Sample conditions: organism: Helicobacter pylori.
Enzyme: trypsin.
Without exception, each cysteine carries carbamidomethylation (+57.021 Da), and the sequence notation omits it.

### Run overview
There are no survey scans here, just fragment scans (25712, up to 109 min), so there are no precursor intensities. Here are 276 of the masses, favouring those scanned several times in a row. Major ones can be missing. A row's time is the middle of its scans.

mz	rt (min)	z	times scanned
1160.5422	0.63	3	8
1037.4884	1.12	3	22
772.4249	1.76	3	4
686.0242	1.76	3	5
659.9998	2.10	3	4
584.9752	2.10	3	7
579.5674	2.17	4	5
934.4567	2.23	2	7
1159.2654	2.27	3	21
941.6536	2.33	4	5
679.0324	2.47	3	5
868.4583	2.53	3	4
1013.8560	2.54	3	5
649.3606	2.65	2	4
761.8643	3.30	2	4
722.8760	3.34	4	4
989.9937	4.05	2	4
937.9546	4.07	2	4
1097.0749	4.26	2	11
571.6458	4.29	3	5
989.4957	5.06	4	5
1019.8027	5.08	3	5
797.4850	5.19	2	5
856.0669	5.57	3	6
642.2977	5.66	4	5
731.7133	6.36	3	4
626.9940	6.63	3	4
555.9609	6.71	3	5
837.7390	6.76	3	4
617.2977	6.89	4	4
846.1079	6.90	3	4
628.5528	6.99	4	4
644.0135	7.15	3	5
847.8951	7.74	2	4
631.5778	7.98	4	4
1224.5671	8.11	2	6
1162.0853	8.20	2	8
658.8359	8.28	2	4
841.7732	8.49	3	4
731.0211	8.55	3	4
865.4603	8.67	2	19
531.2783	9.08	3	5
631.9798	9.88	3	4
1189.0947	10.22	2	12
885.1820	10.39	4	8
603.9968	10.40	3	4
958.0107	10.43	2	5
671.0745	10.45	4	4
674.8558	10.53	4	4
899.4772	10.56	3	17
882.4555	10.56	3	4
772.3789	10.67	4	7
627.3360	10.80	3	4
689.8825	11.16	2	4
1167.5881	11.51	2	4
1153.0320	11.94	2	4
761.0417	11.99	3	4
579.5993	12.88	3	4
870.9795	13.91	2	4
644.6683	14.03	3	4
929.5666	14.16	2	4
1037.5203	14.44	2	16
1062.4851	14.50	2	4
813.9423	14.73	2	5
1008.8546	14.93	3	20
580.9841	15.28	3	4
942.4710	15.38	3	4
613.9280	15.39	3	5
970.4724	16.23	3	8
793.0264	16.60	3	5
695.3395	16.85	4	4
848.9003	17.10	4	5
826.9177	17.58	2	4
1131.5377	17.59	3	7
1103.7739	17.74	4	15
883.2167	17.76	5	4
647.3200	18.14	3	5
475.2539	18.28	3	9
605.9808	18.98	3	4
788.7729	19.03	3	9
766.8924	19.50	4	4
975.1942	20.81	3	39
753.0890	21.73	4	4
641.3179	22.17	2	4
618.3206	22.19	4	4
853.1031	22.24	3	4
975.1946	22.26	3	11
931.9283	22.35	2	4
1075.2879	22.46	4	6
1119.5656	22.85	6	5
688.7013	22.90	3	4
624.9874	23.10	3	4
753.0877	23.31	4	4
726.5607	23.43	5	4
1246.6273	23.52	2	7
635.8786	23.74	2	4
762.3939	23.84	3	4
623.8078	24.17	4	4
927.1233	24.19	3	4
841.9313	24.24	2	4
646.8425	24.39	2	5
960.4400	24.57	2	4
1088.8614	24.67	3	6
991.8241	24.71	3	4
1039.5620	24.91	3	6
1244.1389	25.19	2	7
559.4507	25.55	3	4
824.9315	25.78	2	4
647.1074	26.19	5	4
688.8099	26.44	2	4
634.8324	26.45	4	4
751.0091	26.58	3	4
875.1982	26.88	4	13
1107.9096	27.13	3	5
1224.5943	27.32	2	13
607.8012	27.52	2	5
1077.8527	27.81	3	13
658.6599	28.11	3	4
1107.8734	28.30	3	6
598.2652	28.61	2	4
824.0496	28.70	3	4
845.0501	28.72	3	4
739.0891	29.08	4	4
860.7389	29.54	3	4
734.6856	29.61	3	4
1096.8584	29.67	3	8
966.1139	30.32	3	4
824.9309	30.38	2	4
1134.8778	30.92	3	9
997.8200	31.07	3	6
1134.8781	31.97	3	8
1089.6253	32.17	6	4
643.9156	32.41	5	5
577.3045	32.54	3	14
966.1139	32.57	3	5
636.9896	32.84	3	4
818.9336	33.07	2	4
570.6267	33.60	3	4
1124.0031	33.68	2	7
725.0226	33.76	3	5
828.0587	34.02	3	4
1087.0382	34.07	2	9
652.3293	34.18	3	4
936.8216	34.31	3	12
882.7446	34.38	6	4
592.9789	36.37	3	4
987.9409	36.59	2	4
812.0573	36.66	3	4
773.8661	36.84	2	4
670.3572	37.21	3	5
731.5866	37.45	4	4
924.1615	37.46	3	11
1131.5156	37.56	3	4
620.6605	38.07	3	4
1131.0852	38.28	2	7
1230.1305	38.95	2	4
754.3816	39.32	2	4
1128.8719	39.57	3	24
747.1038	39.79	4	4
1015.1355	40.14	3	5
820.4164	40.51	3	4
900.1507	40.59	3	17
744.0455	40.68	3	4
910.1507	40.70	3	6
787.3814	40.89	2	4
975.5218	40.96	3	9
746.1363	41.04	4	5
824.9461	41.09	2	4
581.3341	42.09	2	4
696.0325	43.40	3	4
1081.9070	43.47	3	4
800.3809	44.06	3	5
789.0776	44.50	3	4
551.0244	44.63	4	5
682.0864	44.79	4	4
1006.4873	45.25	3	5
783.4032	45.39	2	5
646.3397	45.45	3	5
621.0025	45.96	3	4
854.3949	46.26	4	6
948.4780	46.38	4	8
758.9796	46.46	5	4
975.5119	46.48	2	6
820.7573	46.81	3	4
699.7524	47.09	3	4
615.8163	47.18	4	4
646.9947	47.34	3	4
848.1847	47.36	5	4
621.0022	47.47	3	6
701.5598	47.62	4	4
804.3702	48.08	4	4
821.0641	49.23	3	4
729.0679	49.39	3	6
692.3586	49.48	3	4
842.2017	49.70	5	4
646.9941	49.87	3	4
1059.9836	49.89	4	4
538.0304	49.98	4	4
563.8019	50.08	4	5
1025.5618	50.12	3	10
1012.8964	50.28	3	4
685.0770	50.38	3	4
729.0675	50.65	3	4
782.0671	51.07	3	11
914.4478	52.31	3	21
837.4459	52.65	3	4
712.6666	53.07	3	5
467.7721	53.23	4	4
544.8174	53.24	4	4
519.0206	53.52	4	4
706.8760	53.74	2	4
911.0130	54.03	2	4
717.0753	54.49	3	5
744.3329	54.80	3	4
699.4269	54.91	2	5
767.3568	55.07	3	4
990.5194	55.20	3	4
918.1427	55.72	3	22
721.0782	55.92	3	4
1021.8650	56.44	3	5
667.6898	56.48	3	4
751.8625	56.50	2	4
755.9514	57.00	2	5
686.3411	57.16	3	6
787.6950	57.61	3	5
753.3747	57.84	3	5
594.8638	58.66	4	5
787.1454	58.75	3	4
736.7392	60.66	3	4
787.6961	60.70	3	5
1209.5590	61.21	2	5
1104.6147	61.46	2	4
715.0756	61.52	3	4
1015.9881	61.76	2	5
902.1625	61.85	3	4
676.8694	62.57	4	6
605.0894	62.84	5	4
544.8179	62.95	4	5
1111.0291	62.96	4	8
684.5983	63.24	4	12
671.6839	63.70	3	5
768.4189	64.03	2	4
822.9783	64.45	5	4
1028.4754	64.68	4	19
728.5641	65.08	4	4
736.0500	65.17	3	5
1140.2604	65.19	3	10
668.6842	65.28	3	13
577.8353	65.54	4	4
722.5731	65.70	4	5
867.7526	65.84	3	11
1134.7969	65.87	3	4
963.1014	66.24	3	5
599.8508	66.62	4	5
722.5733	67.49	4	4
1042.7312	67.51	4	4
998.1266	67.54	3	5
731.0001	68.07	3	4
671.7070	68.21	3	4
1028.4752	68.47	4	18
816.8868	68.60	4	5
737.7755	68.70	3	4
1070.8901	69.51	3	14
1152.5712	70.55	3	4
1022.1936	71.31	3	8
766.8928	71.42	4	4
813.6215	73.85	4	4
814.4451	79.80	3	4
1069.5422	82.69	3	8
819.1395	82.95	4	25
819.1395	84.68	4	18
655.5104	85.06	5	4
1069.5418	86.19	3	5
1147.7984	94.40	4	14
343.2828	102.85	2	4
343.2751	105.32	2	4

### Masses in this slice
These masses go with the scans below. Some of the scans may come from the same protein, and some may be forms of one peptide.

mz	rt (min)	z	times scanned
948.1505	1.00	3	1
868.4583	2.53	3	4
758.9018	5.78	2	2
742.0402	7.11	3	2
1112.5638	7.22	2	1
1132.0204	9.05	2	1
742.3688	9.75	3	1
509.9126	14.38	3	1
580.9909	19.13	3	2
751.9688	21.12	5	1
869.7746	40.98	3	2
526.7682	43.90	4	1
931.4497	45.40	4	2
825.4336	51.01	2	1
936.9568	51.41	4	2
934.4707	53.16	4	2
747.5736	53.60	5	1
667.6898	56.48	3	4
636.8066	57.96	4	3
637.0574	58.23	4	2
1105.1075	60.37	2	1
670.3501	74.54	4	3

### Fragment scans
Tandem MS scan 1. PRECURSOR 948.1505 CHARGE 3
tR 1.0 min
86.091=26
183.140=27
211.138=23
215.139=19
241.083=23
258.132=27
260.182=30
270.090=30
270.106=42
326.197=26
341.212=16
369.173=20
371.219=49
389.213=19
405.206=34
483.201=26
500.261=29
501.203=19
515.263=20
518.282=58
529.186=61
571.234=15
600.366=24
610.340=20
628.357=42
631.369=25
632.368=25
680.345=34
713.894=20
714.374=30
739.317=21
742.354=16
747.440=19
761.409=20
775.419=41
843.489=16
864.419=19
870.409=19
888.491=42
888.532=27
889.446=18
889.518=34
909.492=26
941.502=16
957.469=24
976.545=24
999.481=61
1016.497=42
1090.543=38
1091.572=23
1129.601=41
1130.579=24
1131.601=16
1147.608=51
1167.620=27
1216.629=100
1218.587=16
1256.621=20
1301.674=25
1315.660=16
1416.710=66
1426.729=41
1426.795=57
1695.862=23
Peptide: KEISGIFLSN[Deamidated]GPGDPLSLQQEIEEIK
Confidence: 0.90
Protein: Carbamoyl phosphate synthase small chain (carA, A0ABD7CDD1)
Fragment assignments: 518.282 = y4; 631.369 = y5 +I; 888.491 = y7 +QE; 1016.497 = y8 +Q; 1129.601 = y9 +L; 1216.629 = y10 +S; 1426.795 = y12 +PL; 713.894 = y12²⁺; 1695.862 = y15 +PGD; 371.219 = b3 +KEI; 515.263 = b5 +SG; 628.357 = b6 +I; 775.419 = b7 +F; 888.532 = b8 +L; 1090.543 = b10 +SN[Deamidated]; 1147.608 = b11 +G; 1301.674 = b13 +PG; 1416.710 = b14 +D; 500.261 = y4-H2O; 999.481 = y8-NH3; 610.340 = b6-H2O; 1130.579 = b11-NH3; 1218.587 = b23-H2O²⁺; 600.366 = a6; 747.440 = a7; 270.106 = internal-N[Deamidated]GP; 405.206 = internal-SGIF; 1131.601 = b11-NH3 isotope

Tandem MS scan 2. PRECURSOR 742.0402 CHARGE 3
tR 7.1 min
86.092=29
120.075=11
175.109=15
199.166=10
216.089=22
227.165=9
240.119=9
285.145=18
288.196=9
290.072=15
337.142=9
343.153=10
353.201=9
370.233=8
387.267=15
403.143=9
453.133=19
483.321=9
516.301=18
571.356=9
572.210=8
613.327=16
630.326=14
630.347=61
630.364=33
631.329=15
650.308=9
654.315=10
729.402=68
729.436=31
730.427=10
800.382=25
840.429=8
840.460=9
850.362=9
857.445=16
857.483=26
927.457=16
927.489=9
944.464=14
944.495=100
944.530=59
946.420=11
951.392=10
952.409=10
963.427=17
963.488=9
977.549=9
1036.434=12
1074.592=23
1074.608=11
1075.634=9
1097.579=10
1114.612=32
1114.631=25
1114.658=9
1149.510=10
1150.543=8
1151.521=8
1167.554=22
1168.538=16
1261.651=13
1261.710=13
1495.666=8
Peptide: ILNGICEYFGISQVNEVLR
Confidence: 0.99
Protein: a variant or close relative of Histidine--tRNA ligase (hisS, P56455)
Fragment assignments: 288.196 = y2 +LR; 387.267 = y3 +V; 516.301 = y4 +E; 630.364 = y5 +N; 729.436 = y6 +V; 857.483 = y7 +Q; 944.530 = y8 +S; 1114.631 = y10 +GI; 1261.710 = y11 +F; 631.329 = y11²⁺; 857.445 = y14²⁺ +CEY; 800.382 = b7; 963.488 = b8 +Y; 1167.554 = b10 +FG; 1495.666 = b13 +ISQ; 370.233 = y3-NH3; 613.327 = y5-NH3; 840.460 = y7-NH3; 927.489 = y8-NH3; 1097.579 = y10-NH3; 654.315 = b6-NH3; 946.420 = b8-NH3; 1149.510 = b10-H2O; 1150.543 = b10-NH3; 730.427 = y6 isotope

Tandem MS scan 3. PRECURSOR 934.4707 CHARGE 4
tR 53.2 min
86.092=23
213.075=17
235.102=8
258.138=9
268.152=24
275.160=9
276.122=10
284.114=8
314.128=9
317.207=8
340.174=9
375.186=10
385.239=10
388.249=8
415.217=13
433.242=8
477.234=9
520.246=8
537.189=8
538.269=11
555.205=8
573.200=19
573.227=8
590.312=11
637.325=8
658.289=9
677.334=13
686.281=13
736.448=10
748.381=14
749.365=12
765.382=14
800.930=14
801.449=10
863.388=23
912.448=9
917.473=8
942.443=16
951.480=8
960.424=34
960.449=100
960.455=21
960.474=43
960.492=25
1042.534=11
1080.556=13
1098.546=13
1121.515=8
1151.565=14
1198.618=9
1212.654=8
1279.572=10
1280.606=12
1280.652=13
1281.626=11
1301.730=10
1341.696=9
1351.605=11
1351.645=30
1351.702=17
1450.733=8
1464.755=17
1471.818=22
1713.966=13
Peptide: VSVVFQSFGFVPIETPHLEYAEALLPDASSDIQK picked at isotope +1
Confidence: 0.90
Protein: a variant or close relative of Histidine--tRNA ligase (hisS, P56455)
Fragment assignments: 275.160 = y2 +QK; 388.249 = y3 +I; 590.312 = y5 +SD; 677.334 = y6 +S; 748.381 = y7 +A; 863.388 = y8 +D; 960.455 = y9 +P; 385.239 = b4; 951.480 = b9; 1098.546 = b10 +F; 258.138 = y2-NH3; 942.443 = y9-H2O; 1080.556 = b10-H2O; 86.092 = L/I immonium

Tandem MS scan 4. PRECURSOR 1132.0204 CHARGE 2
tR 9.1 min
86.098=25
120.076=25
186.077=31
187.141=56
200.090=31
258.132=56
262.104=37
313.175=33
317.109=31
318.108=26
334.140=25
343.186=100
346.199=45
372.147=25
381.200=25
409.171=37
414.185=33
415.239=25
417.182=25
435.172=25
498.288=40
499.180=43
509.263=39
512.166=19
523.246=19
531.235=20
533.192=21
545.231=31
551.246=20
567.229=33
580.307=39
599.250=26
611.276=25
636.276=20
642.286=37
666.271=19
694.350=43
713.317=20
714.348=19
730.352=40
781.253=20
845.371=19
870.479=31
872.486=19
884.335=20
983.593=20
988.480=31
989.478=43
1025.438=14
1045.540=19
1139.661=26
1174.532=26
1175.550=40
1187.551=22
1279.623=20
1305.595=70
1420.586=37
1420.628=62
Peptide: TLQAMNELDMGAFFNAYAQK
Confidence: 0.90
Protein: a variant or close relative of Urease accessory protein UreF (ureF, A0ABD6QUR5)
Fragment assignments: 346.199 = y3 +AQK; 509.263 = y4 +Y; 580.307 = y5 +A; 694.350 = y6 +N; 988.480 = y8 +FF; 343.186 = b3 +TLQ; 258.132 = y2-NH3; 642.286 = b6-NH3; 1187.551 = b11-NH3; 187.141 = a2; 417.182 = internal-LDMG; 86.098 = L/I immonium

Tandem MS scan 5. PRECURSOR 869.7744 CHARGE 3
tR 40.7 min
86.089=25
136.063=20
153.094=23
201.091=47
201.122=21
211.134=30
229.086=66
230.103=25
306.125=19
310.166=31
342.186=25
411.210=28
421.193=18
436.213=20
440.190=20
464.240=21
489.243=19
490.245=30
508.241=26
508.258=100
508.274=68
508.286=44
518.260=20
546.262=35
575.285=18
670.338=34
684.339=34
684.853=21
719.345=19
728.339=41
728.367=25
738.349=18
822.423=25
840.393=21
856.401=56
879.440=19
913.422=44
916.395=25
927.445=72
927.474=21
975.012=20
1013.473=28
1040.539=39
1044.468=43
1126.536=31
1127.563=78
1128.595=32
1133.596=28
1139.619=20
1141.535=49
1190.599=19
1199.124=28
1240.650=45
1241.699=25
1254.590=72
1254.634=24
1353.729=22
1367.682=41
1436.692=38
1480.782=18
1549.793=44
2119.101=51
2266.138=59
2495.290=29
Peptide: IPMFGICLGHQLLSIAQGYPTYK
Confidence: 0.99
Protein: Carbamoyl phosphate synthase small chain (carA, A0ABD7CDD1)
Fragment assignments: 310.166 = y2 +YK; 411.210 = y3 +T; 508.274 = y4 +P; 728.367 = y6 +GY; 856.401 = y7 +Q; 927.445 = y8 +A; 464.240 = y8²⁺; 1040.539 = y9 +I; 1127.563 = y10 +S; 1240.650 = y11 +L; 1353.729 = y12 +L; 975.012 = y17²⁺; 2119.101 = y19 +GI; 2266.138 = y20 +F; 1133.596 = y20²⁺; 1199.124 = y21²⁺ +M; 211.134 = b2 +IP; 342.186 = b3 +M; 489.243 = b4 +F; 546.262 = b5 +G; 1126.536 = b10; 1254.634 = b11 +Q; 1367.682 = b12 +L; 684.339 = b12²⁺; 1480.782 = b13 +L; 490.245 = y4-H2O; 1190.599 = y21-NH3²⁺; 1549.793 = b14-H2O; 201.122 = internal-LS

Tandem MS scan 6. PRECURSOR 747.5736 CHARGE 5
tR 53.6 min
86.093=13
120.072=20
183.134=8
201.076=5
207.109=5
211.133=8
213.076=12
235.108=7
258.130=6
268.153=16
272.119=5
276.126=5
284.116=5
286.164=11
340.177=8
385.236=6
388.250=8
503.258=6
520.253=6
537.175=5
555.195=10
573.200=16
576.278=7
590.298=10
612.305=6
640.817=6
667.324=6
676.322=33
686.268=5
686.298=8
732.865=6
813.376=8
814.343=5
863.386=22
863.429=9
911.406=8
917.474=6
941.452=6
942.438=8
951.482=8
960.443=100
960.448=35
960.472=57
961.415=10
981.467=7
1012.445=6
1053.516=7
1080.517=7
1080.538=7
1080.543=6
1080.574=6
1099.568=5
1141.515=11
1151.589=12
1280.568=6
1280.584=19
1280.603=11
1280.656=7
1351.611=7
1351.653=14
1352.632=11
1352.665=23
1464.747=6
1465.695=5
Peptide: VSVVFQSFGFVPIETPHLEYAEALLPDASSDIQK
Confidence: 0.60
Also possible: other [0.40]
Protein: a variant or close relative of Histidine--tRNA ligase (hisS, P56455), if the peptide is right
Fragment assignments: 388.250 = y3 +IQK; 503.258 = y4 +D; 590.298 = y5 +S; 863.429 = y8 +DAS; 960.472 = y9 +P; 667.324 = y18³⁺; 1099.568 = y20²⁺ +TP; 286.164 = b3 +VSV; 385.236 = b4 +V; 951.482 = b9; 942.438 = y9-H2O; 268.153 = b3-H2O; 1080.543 = b10-H2O; 86.093 = L/I immonium

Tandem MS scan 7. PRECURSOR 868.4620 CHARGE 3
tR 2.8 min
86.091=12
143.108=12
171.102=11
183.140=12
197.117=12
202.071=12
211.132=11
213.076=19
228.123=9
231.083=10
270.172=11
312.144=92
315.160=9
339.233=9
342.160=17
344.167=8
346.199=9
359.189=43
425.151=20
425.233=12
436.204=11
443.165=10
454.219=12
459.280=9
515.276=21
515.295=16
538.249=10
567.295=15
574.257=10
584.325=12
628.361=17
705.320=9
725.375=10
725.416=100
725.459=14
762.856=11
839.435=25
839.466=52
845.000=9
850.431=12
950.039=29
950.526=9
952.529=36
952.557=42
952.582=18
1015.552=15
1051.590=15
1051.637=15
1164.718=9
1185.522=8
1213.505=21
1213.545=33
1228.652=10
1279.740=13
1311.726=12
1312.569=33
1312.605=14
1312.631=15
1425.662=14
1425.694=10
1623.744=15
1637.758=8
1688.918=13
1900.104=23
Peptide: ETETLMPLPIHLAHQ[Deamidated]LTFALAQK
Confidence: 0.65
Also possible: other [0.35]
Protein: S-adenosylmethionine synthase (metK, P56460), if the peptide is right
Fragment assignments: 346.199 = y3 +AQK; 459.280 = y4 +L; 1228.652 = y11; 1688.918 = y15; 845.000 = y15²⁺; 950.039 = y17²⁺ +PL; 1015.552 = y18²⁺ +M; 574.257 = b5; 705.320 = b6 +M; 213.076 = b2-H2O; 443.165 = b4-H2O; 950.526 = y17²⁺ isotope

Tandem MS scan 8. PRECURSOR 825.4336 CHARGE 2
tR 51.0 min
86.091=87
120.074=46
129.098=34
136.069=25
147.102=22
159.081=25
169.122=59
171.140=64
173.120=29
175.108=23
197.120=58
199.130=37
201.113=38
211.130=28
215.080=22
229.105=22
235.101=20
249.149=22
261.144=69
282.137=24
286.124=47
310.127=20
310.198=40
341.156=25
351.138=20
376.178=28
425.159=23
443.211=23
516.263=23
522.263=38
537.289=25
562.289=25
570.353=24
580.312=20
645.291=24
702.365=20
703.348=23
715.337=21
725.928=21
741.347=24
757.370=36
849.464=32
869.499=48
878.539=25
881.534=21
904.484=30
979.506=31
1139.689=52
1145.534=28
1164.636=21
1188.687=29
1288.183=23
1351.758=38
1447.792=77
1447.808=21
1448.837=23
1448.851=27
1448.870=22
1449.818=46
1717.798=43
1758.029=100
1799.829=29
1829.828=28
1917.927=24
Peptide: no peptide assigned

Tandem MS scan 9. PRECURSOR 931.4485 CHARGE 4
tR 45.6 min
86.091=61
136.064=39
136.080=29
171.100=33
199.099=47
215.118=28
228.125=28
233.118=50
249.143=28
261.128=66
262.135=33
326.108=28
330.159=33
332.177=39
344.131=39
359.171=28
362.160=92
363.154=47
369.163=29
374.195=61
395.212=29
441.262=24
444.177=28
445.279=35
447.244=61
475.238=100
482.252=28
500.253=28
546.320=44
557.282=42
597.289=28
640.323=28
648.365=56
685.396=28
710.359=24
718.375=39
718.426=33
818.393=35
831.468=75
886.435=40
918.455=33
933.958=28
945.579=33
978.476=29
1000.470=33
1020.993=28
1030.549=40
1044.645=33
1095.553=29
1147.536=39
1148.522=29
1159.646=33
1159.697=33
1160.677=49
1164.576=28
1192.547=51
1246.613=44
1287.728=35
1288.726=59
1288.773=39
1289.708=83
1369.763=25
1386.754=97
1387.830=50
Peptide: GLDTINLSEVALIGGGGDSSPFQTFVFSHSQEAVDK
Confidence: 0.30
Also possible: GLDTINLSEVALLGGGGDSSPFQTFVFSHSQEAVDK [0.30]; other [0.40]
Protein: Acriflavin resistance protein (BB413_05725, A0A2A6XGJ0), if the peptide is right
Fragment assignments for the leading candidate: 262.135 = y2 +DK; 1000.470 = y9; 1147.536 = y10 +F; 1246.613 = y11 +V; 933.958 = y16²⁺; 1020.993 = y18²⁺ +SS; 1192.547 = y23²⁺; 482.252 = b5-H2O; 597.289 = b6-NH3; 710.359 = b7-NH3; 1095.553 = b11-H2O; 1148.522 = y10 isotope

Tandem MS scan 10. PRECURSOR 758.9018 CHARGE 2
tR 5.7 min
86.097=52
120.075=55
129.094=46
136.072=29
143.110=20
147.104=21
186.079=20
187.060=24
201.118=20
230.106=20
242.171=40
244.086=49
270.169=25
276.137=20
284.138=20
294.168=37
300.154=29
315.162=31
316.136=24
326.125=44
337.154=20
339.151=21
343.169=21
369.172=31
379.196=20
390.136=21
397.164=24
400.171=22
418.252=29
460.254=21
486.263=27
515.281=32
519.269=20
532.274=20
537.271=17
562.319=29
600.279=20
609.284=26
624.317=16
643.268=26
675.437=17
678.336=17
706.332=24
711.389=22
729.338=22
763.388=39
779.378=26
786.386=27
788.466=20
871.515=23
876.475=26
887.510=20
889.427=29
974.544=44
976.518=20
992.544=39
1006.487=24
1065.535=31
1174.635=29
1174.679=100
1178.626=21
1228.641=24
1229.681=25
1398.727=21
Peptide: N[Deamidated]AGVSLGEILTQVSK
Confidence: 0.70
Also possible: other [0.30]
Protein: Acriflavin resistance protein (BB413_05725, A0A2A6XGJ0), if the peptide is right
Fragment assignments: 562.319 = y5; 788.466 = y7 +IL; 974.544 = y9 +GE; 1174.679 = y11 +SL; 244.086 = b3 +N[Deamidated]AG; 343.169 = b4 +V; 600.279 = b7 +SLG; 729.338 = b8 +E; 326.125 = b4-NH3; 315.162 = a4; 300.154 = internal-LGE; 86.097 = L/I immonium

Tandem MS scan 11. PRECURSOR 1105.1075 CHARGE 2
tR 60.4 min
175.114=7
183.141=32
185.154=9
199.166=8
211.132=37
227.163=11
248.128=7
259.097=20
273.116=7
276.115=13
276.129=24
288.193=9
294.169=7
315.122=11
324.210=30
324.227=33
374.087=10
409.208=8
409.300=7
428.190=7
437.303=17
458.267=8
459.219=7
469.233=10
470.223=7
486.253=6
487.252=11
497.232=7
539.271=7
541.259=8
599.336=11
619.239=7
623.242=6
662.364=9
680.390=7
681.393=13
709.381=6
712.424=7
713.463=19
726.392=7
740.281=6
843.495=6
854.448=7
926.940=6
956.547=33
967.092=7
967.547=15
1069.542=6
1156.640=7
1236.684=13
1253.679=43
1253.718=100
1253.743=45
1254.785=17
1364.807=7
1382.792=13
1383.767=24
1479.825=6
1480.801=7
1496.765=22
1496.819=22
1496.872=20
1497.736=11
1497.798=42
Peptide: FQPILLNEPSINEALQILR picked at isotope +1
Confidence: 0.55
Also possible: FQPILLN[Deamidated]EPSINEALQILR [0.35]
Protein: Chaperone protein ClpB (clpB, P71404)
Fragment assignments for the leading candidate: 175.114 = y1 +R; 288.193 = y2 +L; 713.463 = y6; 956.547 = y8 +NE; 1156.640 = y10 +SI; 1253.718 = y11 +P; 1382.792 = y12 +E; 1496.819 = y13 +N; 967.092 = y17²⁺; 276.129 = b2 +FQ; 486.253 = b4 +PI; 599.336 = b5 +L; 712.424 = b6 +L; 1236.684 = y11-NH3; 1364.807 = y12-H2O; 1479.825 = y13-NH3; 259.097 = b2-NH3; 469.233 = b4-NH3; 248.128 = a2; 458.267 = a4; 315.122 = internal-NEA; 324.227 = internal-PIL; 437.303 = internal-PILL; 541.259 = internal-PSINE; 680.390 = internal-PILLNE; 681.393 = internal-PILLNE isotope; 1497.798 = y13 isotope

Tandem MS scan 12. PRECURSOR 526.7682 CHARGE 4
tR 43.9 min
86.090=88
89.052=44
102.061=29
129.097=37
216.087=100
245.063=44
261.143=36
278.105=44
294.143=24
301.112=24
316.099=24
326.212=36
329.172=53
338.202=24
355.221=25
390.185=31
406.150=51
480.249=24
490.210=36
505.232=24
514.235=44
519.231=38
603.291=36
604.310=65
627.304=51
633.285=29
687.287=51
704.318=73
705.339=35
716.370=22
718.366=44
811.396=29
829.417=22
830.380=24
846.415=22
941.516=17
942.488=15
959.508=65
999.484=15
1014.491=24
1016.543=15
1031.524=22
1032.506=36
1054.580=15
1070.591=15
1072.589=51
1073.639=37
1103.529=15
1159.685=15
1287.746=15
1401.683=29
Peptide: YNQINAISQLLQNTLENK
Confidence: 0.99
Protein: SabA N-terminal extracellular adhesion domain-containing protein (B0X41_02775, A0AB36KD07)
Fragment assignments: 261.143 = y2 +NK; 390.185 = y3 +E; 604.310 = y5 +TL; 718.366 = y6 +N; 846.415 = y7 +Q; 959.508 = y8 +L; 480.249 = y8²⁺; 1072.589 = y9 +L; 278.105 = b2 +YN; 406.150 = b3 +Q; 519.231 = b4 +I; 633.285 = b5 +N; 704.318 = b6 +A; 1032.506 = b9 +ISQ; 129.097 = y1-H2O; 294.143 = y5-NH3²⁺; 829.417 = y7-NH3; 941.516 = y8-H2O; 942.488 = y8-NH3; 1054.580 = y9-H2O; 687.287 = b6-NH3; 1014.491 = b9-H2O; 329.172 = internal-ISQ; 355.221 = internal-QLL
Likely co-fragmented peptide: SHAFAIVDEVDSILIDEAR/4 at m/z 525.76, with 490.210 = y4; 514.235 = b5; 603.291 = y5; 627.304 = b6; 716.370 = y6; 1031.524 = y9

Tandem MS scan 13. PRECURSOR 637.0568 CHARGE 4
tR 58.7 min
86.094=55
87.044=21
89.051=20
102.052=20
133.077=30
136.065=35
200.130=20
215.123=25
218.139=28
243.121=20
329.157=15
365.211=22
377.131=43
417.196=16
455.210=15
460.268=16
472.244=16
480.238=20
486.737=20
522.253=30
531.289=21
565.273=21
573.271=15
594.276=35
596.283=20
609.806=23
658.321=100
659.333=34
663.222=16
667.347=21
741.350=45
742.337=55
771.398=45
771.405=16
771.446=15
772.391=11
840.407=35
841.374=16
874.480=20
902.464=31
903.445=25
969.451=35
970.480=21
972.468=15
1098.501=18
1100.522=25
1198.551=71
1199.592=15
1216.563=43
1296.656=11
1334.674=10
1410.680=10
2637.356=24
Peptide: AQLHHAIMSASSVIEEVFNDFAK picked at isotope +1
Confidence: 0.85
Also possible: AQ[Deamidated]LHHAIMSASSVIEEVFNDFAK [0.05]
Protein: 2-oxoacid:ferredoxin oxidoreductase subunit alpha (RGC53_05220, A0A293SDE7)
Fragment assignments for the leading candidate: 218.139 = y2 +AK; 365.211 = y3 +F; 480.238 = y4 +D; 594.276 = y5 +N; 741.350 = y6 +F; 840.407 = y7 +V; 969.451 = y8 +E; 1098.501 = y9 +E; 658.321 = b6; 771.446 = b7 +I; 902.464 = b8 +M; 667.347 = b13²⁺; 1199.592 = b22²⁺; 970.480 = y18-H2O²⁺; 972.468 = b9-NH3; 486.737 = b9-NH3²⁺; 522.253 = b10-NH3²⁺; 565.273 = b11-H2O²⁺; 1216.563 = b12-H2O; 86.094 = L/I immonium; 102.052 = E immonium; 659.333 = b6 isotope

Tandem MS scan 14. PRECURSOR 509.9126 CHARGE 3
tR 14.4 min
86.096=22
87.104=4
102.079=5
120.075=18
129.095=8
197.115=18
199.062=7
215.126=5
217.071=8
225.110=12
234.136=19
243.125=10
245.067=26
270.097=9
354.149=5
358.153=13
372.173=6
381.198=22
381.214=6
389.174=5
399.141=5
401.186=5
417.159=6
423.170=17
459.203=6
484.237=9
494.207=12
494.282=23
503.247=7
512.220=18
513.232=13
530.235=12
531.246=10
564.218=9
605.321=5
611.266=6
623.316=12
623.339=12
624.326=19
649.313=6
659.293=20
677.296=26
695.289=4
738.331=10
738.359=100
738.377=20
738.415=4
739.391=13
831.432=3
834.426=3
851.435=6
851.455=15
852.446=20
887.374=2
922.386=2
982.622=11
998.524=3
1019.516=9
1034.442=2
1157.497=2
Peptide: EIESAFIDELFSK
Confidence: 0.99
Protein: Polyprenyl synthetase family protein (F7218_00695, A0A7K1NYJ3)
Fragment assignments: 234.136 = y2 +SK; 381.214 = y3 +F; 494.282 = y4 +L; 623.339 = y5 +E; 738.359 = y6 +D; 851.455 = y7 +I; 998.524 = y8 +F; 243.125 = b2 +EI; 372.173 = b3 +E; 459.203 = b4 +S; 530.235 = b5 +A; 677.296 = b6 +F; 1034.442 = b9 +IDE; 605.321 = y5-H2O; 834.426 = y7-NH3; 354.149 = b3-H2O; 512.220 = b5-H2O; 659.293 = b6-H2O; 887.374 = b8-H2O; 649.313 = a6; 358.153 = internal-IDE; 86.096 = L/I immonium; 513.232 = b5-H2O isotope

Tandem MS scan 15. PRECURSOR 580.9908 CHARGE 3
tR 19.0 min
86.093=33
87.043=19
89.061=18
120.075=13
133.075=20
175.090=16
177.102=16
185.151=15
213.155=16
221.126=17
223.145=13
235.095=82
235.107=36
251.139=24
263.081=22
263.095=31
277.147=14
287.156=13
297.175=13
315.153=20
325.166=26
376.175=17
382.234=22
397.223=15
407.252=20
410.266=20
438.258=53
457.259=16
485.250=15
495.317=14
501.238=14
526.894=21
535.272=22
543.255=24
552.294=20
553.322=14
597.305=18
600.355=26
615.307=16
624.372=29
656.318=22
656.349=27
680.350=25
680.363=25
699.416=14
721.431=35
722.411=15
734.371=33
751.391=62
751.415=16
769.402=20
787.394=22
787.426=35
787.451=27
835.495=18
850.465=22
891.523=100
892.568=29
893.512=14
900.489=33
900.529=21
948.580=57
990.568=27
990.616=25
Peptide: PGGLLNQAVGLSNLFIK
Confidence: 0.75
Also possible: other [0.25]
Protein: PDZ domain-containing protein (F7218_02155, A0A7K1NZ75), if the peptide is right
Fragment assignments: 407.252 = y3 +FIK; 721.431 = y6 +SNL; 891.523 = y8 +GL; 990.616 = y9 +V; 438.258 = b5; 552.294 = b6 +N; 680.363 = b7 +Q; 751.415 = b8 +A; 850.465 = b9 +V; 535.272 = b6-NH3; 734.371 = b8-NH3; 410.266 = a5; 86.093 = L/I immonium

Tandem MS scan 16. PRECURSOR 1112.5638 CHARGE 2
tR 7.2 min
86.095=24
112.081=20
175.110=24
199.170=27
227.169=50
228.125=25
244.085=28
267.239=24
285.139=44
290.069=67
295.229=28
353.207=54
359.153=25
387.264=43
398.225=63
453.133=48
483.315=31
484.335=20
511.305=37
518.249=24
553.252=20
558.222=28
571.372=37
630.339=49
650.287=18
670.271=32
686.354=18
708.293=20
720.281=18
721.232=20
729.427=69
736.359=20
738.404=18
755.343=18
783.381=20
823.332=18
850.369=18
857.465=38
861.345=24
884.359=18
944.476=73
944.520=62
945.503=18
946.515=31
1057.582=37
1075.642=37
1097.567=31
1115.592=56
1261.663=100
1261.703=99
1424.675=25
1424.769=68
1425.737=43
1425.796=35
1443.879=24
Same neutral mass as scan 2, in a different charge state and at about the same time. Recurring here: scan 2's y3, y6, y7, y8 and y11.
Peptide: ILNGICEYFGISQVNEVLR
Confidence: 0.99
Protein: a variant or close relative of Histidine--tRNA ligase (hisS, P56455)
Fragment assignments: 175.110 = y1 +R; 387.264 = y3 +VL; 630.339 = y5 +NE; 729.427 = y6 +V; 857.465 = y7 +Q; 944.520 = y8 +S; 1057.582 = y9 +I; 1261.703 = y11 +FG; 1424.769 = y12 +Y; 227.169 = b2 +IL; 398.225 = b4 +NG; 511.305 = b5 +I; 1097.567 = y10-NH3; 783.381 = b7-NH3; 199.170 = a2; 483.315 = a5; 453.133 = internal-CEY; 86.095 = L/I immonium

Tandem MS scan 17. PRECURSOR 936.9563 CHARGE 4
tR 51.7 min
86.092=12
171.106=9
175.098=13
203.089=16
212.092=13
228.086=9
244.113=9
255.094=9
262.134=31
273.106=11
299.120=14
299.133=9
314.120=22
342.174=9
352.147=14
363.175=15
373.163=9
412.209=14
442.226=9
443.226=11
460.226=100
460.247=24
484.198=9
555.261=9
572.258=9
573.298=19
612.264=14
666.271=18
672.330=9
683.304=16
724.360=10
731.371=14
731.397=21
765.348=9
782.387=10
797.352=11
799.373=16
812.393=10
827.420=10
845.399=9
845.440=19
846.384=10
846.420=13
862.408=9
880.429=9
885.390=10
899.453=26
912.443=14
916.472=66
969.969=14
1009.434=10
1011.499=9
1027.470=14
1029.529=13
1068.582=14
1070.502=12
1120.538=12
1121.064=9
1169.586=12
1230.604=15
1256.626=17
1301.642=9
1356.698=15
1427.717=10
Peptide: TTPNSANQAVSSALSSAVGMWQVIASNLANNSLPTDK
Confidence: 0.60
Also possible: other [0.40]
Protein: a variant or close relative of SabA N-terminal extracellular adhesion domain-containing protein (B0X41_02775, A0AB36KD07), if the peptide is right
Fragment assignments: 262.134 = y2 +DK; 363.175 = y3 +T; 460.247 = y4 +P; 573.298 = y5 +L; 572.258 = b6; 885.390 = b9 +NQA; 442.226 = y4-H2O; 1169.586 = y11-NH3; 1256.626 = y12-NH3; 1070.502 = y20-H2O²⁺; 484.198 = b5-NH3; 797.352 = b8-NH3

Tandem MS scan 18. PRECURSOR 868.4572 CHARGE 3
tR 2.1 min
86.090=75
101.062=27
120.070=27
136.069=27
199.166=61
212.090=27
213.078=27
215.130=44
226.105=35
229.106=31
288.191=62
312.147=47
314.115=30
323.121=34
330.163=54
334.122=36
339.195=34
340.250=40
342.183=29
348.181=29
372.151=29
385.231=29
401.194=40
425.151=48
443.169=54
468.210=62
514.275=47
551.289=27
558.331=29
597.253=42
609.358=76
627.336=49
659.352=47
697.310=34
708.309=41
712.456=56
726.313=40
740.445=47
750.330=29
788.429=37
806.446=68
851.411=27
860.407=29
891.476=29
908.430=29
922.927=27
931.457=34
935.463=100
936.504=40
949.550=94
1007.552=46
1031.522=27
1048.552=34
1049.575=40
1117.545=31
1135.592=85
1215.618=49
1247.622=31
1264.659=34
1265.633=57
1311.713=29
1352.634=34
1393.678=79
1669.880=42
Peptide: LLLTGELPKNQEESLEFELELR picked at isotope +3
Confidence: 0.60
Also possible: LLLTGELPKN[Deamidated]QEESLEFELELR picked at isotope +2 [0.25]; LLLTGELPKNQ[Deamidated]EESLEFELELR picked at isotope +2 [0.05]
Protein: a variant or close relative of Citrate synthase (gltA, Q9ZN37)
Fragment assignments for the leading candidate: 288.191 = y2 +LR; 659.352 = y5 +ELE; 806.446 = y6 +F; 935.463 = y7 +E; 1048.552 = y8 +L; 1135.592 = y9 +S; 1264.659 = y10 +E; 1393.678 = y11 +E; 697.310 = y11²⁺; 340.250 = b3 +LLL; 740.445 = b7; 788.429 = y6-H2O; 1031.522 = y8-NH3; 1117.545 = y9-H2O; 1247.622 = y10-NH3; 609.358 = b6-H2O; 712.456 = a7; 312.147 = internal-ESL-H2O; 330.163 = internal-ESL; 372.151 = internal-NQE; 401.194 = internal-LTGE

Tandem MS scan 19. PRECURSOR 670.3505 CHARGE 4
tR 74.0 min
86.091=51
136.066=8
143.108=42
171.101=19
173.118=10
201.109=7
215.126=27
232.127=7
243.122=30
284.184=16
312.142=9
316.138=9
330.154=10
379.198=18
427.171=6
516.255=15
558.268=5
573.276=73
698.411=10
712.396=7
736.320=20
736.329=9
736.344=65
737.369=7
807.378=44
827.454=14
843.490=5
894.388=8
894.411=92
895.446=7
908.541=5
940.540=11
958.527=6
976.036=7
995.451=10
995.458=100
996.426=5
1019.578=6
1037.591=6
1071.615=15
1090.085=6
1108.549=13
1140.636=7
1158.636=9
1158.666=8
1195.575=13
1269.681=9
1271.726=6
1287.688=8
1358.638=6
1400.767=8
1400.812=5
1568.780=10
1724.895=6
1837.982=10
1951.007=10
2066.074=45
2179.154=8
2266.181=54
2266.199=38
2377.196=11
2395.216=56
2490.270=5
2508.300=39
Peptide: GIIESLDLLRPIYSLTSAYGHFGR
Confidence: 0.99
Protein: S-adenosylmethionine synthase (metK, P56460)
Fragment assignments: 379.198 = y3 +FGR; 516.255 = y4 +H; 573.276 = y5 +G; 736.344 = y6 +Y; 807.378 = y7 +A; 894.411 = y8 +S; 995.458 = y9 +T; 1108.549 = y10 +L; 1195.575 = y11 +S; 1358.638 = y12 +Y; 1568.780 = y14 +PI; 1724.895 = y15 +R; 1837.982 = y16 +L; 1951.007 = y17 +L; 976.036 = y17²⁺; 2066.074 = y18 +D; 2179.154 = y19 +L; 1090.085 = y19²⁺; 2266.199 = y20 +S; 2395.216 = y21 +E; 2508.300 = y22 +I; 2377.196 = y21-H2O; 2490.270 = y22-H2O

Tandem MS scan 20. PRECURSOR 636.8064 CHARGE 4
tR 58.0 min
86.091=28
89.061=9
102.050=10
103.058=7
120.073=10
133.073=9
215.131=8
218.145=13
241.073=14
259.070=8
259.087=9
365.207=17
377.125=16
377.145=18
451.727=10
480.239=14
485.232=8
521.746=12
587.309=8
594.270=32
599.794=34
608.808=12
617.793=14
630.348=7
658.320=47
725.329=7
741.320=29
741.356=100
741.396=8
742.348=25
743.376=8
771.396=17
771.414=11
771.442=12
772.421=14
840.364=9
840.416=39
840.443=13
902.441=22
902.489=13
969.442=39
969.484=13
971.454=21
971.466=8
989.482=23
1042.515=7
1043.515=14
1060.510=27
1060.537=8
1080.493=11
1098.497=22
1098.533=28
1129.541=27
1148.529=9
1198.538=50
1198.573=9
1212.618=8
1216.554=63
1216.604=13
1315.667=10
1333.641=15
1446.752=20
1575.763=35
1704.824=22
Peptide: AQLHHAIMSASSVIEEVFNDFAK
Confidence: 0.99
Protein: 2-oxoacid:ferredoxin oxidoreductase subunit alpha (RGC53_05220, A0A293SDE7)
Fragment assignments: 218.145 = y2 +AK; 365.207 = y3 +F; 480.239 = y4 +D; 594.270 = y5 +N; 741.356 = y6 +F; 840.416 = y7 +V; 969.484 = y8 +E; 485.232 = y8²⁺; 1098.497 = y9 +E; 587.309 = b5; 658.320 = b6 +A; 771.414 = b7 +I; 902.489 = b8 +M; 451.727 = b8²⁺; 989.482 = b9 +S; 1060.537 = b10 +A; 617.793 = b12²⁺ +SS; 1333.641 = b13 +V; 1446.752 = b14 +I; 1575.763 = b15 +E; 1704.824 = b16 +E; 902.441 = b17²⁺ +V; 1080.493 = y9-H2O; 971.466 = b9-H2O; 1042.515 = b10-H2O; 1043.515 = b10-NH3; 521.746 = b10-H2O²⁺; 1129.541 = b11-H2O; 1216.604 = b12-H2O; 608.808 = b12-H2O²⁺; 1315.667 = b13-H2O; 259.087 = internal-EE; 377.145 = internal-FND; 102.050 = E immonium; 742.348 = y6 isotope

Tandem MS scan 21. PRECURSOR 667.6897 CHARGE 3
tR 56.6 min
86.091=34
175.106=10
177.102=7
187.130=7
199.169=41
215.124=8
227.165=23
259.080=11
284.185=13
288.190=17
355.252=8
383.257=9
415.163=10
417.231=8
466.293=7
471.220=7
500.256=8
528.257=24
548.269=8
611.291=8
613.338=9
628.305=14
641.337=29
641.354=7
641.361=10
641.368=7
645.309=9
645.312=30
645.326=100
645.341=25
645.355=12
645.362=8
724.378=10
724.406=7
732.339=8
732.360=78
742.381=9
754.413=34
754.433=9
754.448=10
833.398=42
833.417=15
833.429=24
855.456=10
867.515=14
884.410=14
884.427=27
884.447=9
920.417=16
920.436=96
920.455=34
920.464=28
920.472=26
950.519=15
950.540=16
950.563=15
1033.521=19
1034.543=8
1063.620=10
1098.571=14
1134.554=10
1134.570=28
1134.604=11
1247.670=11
Peptide: ILGVEEIITLSTSPMELR
Confidence: 0.99
Protein: Urease accessory protein UreF (ureF, A0ABD6QUR5)
Fragment assignments: 417.231 = y3 +ELR; 548.269 = y4 +M; 645.341 = y5 +P; 732.360 = y6 +S; 833.417 = y7 +T; 920.455 = y8 +S; 1033.521 = y9 +L; 1134.570 = y10 +T; 1247.670 = y11 +I; 383.257 = b4; 641.354 = b6 +EE; 754.433 = b7 +I; 867.515 = b8 +I; 628.305 = y5-NH3; 950.563 = b9-H2O; 1063.620 = b10-H2O; 471.220 = internal-PMEL

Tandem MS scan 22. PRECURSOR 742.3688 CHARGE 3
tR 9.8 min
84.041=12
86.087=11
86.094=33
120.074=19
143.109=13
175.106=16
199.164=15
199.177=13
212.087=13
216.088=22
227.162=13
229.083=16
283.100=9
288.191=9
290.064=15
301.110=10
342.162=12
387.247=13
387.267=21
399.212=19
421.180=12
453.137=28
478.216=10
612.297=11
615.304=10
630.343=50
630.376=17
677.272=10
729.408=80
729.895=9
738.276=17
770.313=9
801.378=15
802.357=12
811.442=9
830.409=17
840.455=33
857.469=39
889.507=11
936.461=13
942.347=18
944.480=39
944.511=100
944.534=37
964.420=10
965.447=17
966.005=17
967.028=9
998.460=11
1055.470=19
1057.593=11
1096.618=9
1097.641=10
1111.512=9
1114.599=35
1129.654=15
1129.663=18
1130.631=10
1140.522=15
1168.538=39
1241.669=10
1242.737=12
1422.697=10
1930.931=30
Against scan 16, this peptide measures about 0.97 Da heavier. Recurring here: scan 16's y3, y5, y7, y8 and y9.
Peptide: ILN[Deamidated]GICEYFGISQVNEVLR
Confidence: 0.95
Protein: a variant or close relative of Histidine--tRNA ligase (hisS, P56455)
Fragment assignments: 288.191 = y2 +LR; 387.267 = y3 +V; 630.343 = y5 +NE; 729.408 = y6 +V; 857.469 = y7 +Q; 944.511 = y8 +S; 1057.593 = y9 +I; 1114.599 = y10 +G; 399.212 = b4; 801.378 = b7 +ICE; 964.420 = b8 +Y; 1111.512 = b9 +F; 1168.538 = b10 +G; 840.455 = y7-NH3; 1096.618 = y10-H2O; 199.177 = a2; 1140.522 = a10; 453.137 = internal-CEY; 84.041 = E-H2O immonium; 86.094 = L/I immonium

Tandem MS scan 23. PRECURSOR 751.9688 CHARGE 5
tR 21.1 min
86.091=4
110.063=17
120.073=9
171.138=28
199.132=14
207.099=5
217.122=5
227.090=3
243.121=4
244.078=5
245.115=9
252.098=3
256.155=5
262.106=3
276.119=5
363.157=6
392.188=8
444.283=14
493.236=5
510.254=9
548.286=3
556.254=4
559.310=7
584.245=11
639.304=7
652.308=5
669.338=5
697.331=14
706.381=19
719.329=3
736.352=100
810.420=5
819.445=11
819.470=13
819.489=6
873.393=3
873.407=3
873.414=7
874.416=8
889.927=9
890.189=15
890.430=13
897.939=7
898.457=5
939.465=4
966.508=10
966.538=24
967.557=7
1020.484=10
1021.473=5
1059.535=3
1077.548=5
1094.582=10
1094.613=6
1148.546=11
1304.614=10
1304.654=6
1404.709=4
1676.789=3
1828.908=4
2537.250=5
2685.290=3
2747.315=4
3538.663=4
Peptide: VVGFGSNHLIEAIELEDHPFFVGVQFHPEFTSR picked at isotope +1
Confidence: 0.70
Also possible: VVGFGSN[Deamidated]HLIEAIELEDHPFFVGVQFHPEFTSR [0.15]; other [0.15]
Protein: CTP synthase (pyrG, O25116)
Fragment assignments for the leading candidate: 510.254 = y4; 639.304 = y5 +E; 736.352 = y6 +P; 873.414 = y7 +H; 1020.484 = y8 +F; 1148.546 = y9 +Q; 1304.654 = y11 +GV; 897.939 = y15²⁺; 966.508 = y16²⁺ +H; 1676.789 = y29²⁺; 256.155 = b3 +VVG; 669.338 = b13²⁺; 245.115 = y2-NH3; 493.236 = y4-NH3; 719.329 = y6-NH3; 3538.663 = y31-H2O; 939.465 = parent⁴⁺; 392.188 = internal-PFF; 548.286 = internal-PFFVG; 874.416 = y7 isotope; 1021.473 = y8 isotope

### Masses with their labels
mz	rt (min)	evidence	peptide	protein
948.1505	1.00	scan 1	KEISGIFLSN[Deamidated]GPGDPLSLQQEIEEIK	carA
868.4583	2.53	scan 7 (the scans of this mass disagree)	ETETLMPLPIHLAHQ[Deamidated]LTFALAQK (uncertain)	metK, if the peptide is right
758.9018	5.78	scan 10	N[Deamidated]AGVSLGEILTQVSK (uncertain)	Acriflavin resistance protein (A0A2A6XGJ0), if the peptide is right
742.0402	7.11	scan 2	ILNGICEYFGISQVNEVLR	a variant or close relative of hisS
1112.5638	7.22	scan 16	ILNGICEYFGISQVNEVLR	a variant or close relative of hisS
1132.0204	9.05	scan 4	TLQAMNELDMGAFFNAYAQK	a variant or close relative of ureF
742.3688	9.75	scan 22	ILN[Deamidated]GICEYFGISQVNEVLR	a variant or close relative of hisS
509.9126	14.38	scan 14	EIESAFIDELFSK	Polyprenyl synthetase family protein (A0A7K1NYJ3)
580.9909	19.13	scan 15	PGGLLNQAVGLSNLFIK (uncertain)	PDZ domain-containing protein (A0A7K1NZ75), if the peptide is right
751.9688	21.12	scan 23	VVGFGSNHLIEAIELEDHPFFVGVQFHPEFTSR picked at isotope +1 (uncertain)	pyrG
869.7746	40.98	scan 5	IPMFGICLGHQLLSIAQGYPTYK	carA
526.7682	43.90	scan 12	YNQINAISQLLQNTLENK	SabA N-terminal extracellular adhesion domain-containing protein (A0AB36KD07)
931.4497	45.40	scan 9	GLDTINLSEVALIGGGGDSSPFQTFVFSHSQEAVDK (only a guess)	Acriflavin resistance protein (A0A2A6XGJ0), if the peptide is right
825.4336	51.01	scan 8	unlabelled	-
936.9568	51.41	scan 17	TTPNSANQAVSSALSSAVGMWQVIASNLANNSLPTDK (uncertain)	a variant or close relative of SabA N-terminal extracellular adhesion domain-containing protein (A0AB36KD07), if the peptide is right
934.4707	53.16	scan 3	VSVVFQSFGFVPIETPHLEYAEALLPDASSDIQK picked at isotope +1	a variant or close relative of hisS
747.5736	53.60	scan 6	VSVVFQSFGFVPIETPHLEYAEALLPDASSDIQK (uncertain)	a variant or close relative of hisS, if the peptide is right
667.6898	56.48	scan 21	ILGVEEIITLSTSPMELR	ureF
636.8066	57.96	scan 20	AQLHHAIMSASSVIEEVFNDFAK	2-oxoacid:ferredoxin oxidoreductase subunit alpha (A0A293SDE7)
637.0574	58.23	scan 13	AQLHHAIMSASSVIEEVFNDFAK picked at isotope +1	2-oxoacid:ferredoxin oxidoreductase subunit alpha (A0A293SDE7)
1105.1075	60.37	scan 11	FQPILLNEPSINEALQILR picked at isotope +1 (modification uncertain)	clpB
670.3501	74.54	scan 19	GIIESLDLLRPIYSLTSAYGHFGR	metK

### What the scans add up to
- Scans 1 and 5: 2 peptides of Carbamoyl phosphate synthase small chain (carA, A0ABD7CDD1). These scans cover residues 230-255 and 262-284 of its 375 residues.
- Scans 2, 3, 16 and 22: 2 peptides of Histidine--tRNA ligase (hisS, P56455) or of its close relatives. Scan 6 may belong here too.
- Scans 4 and 21: 2 peptides of Urease accessory protein UreF (ureF, A0ABD6QUR5) or of its close relatives.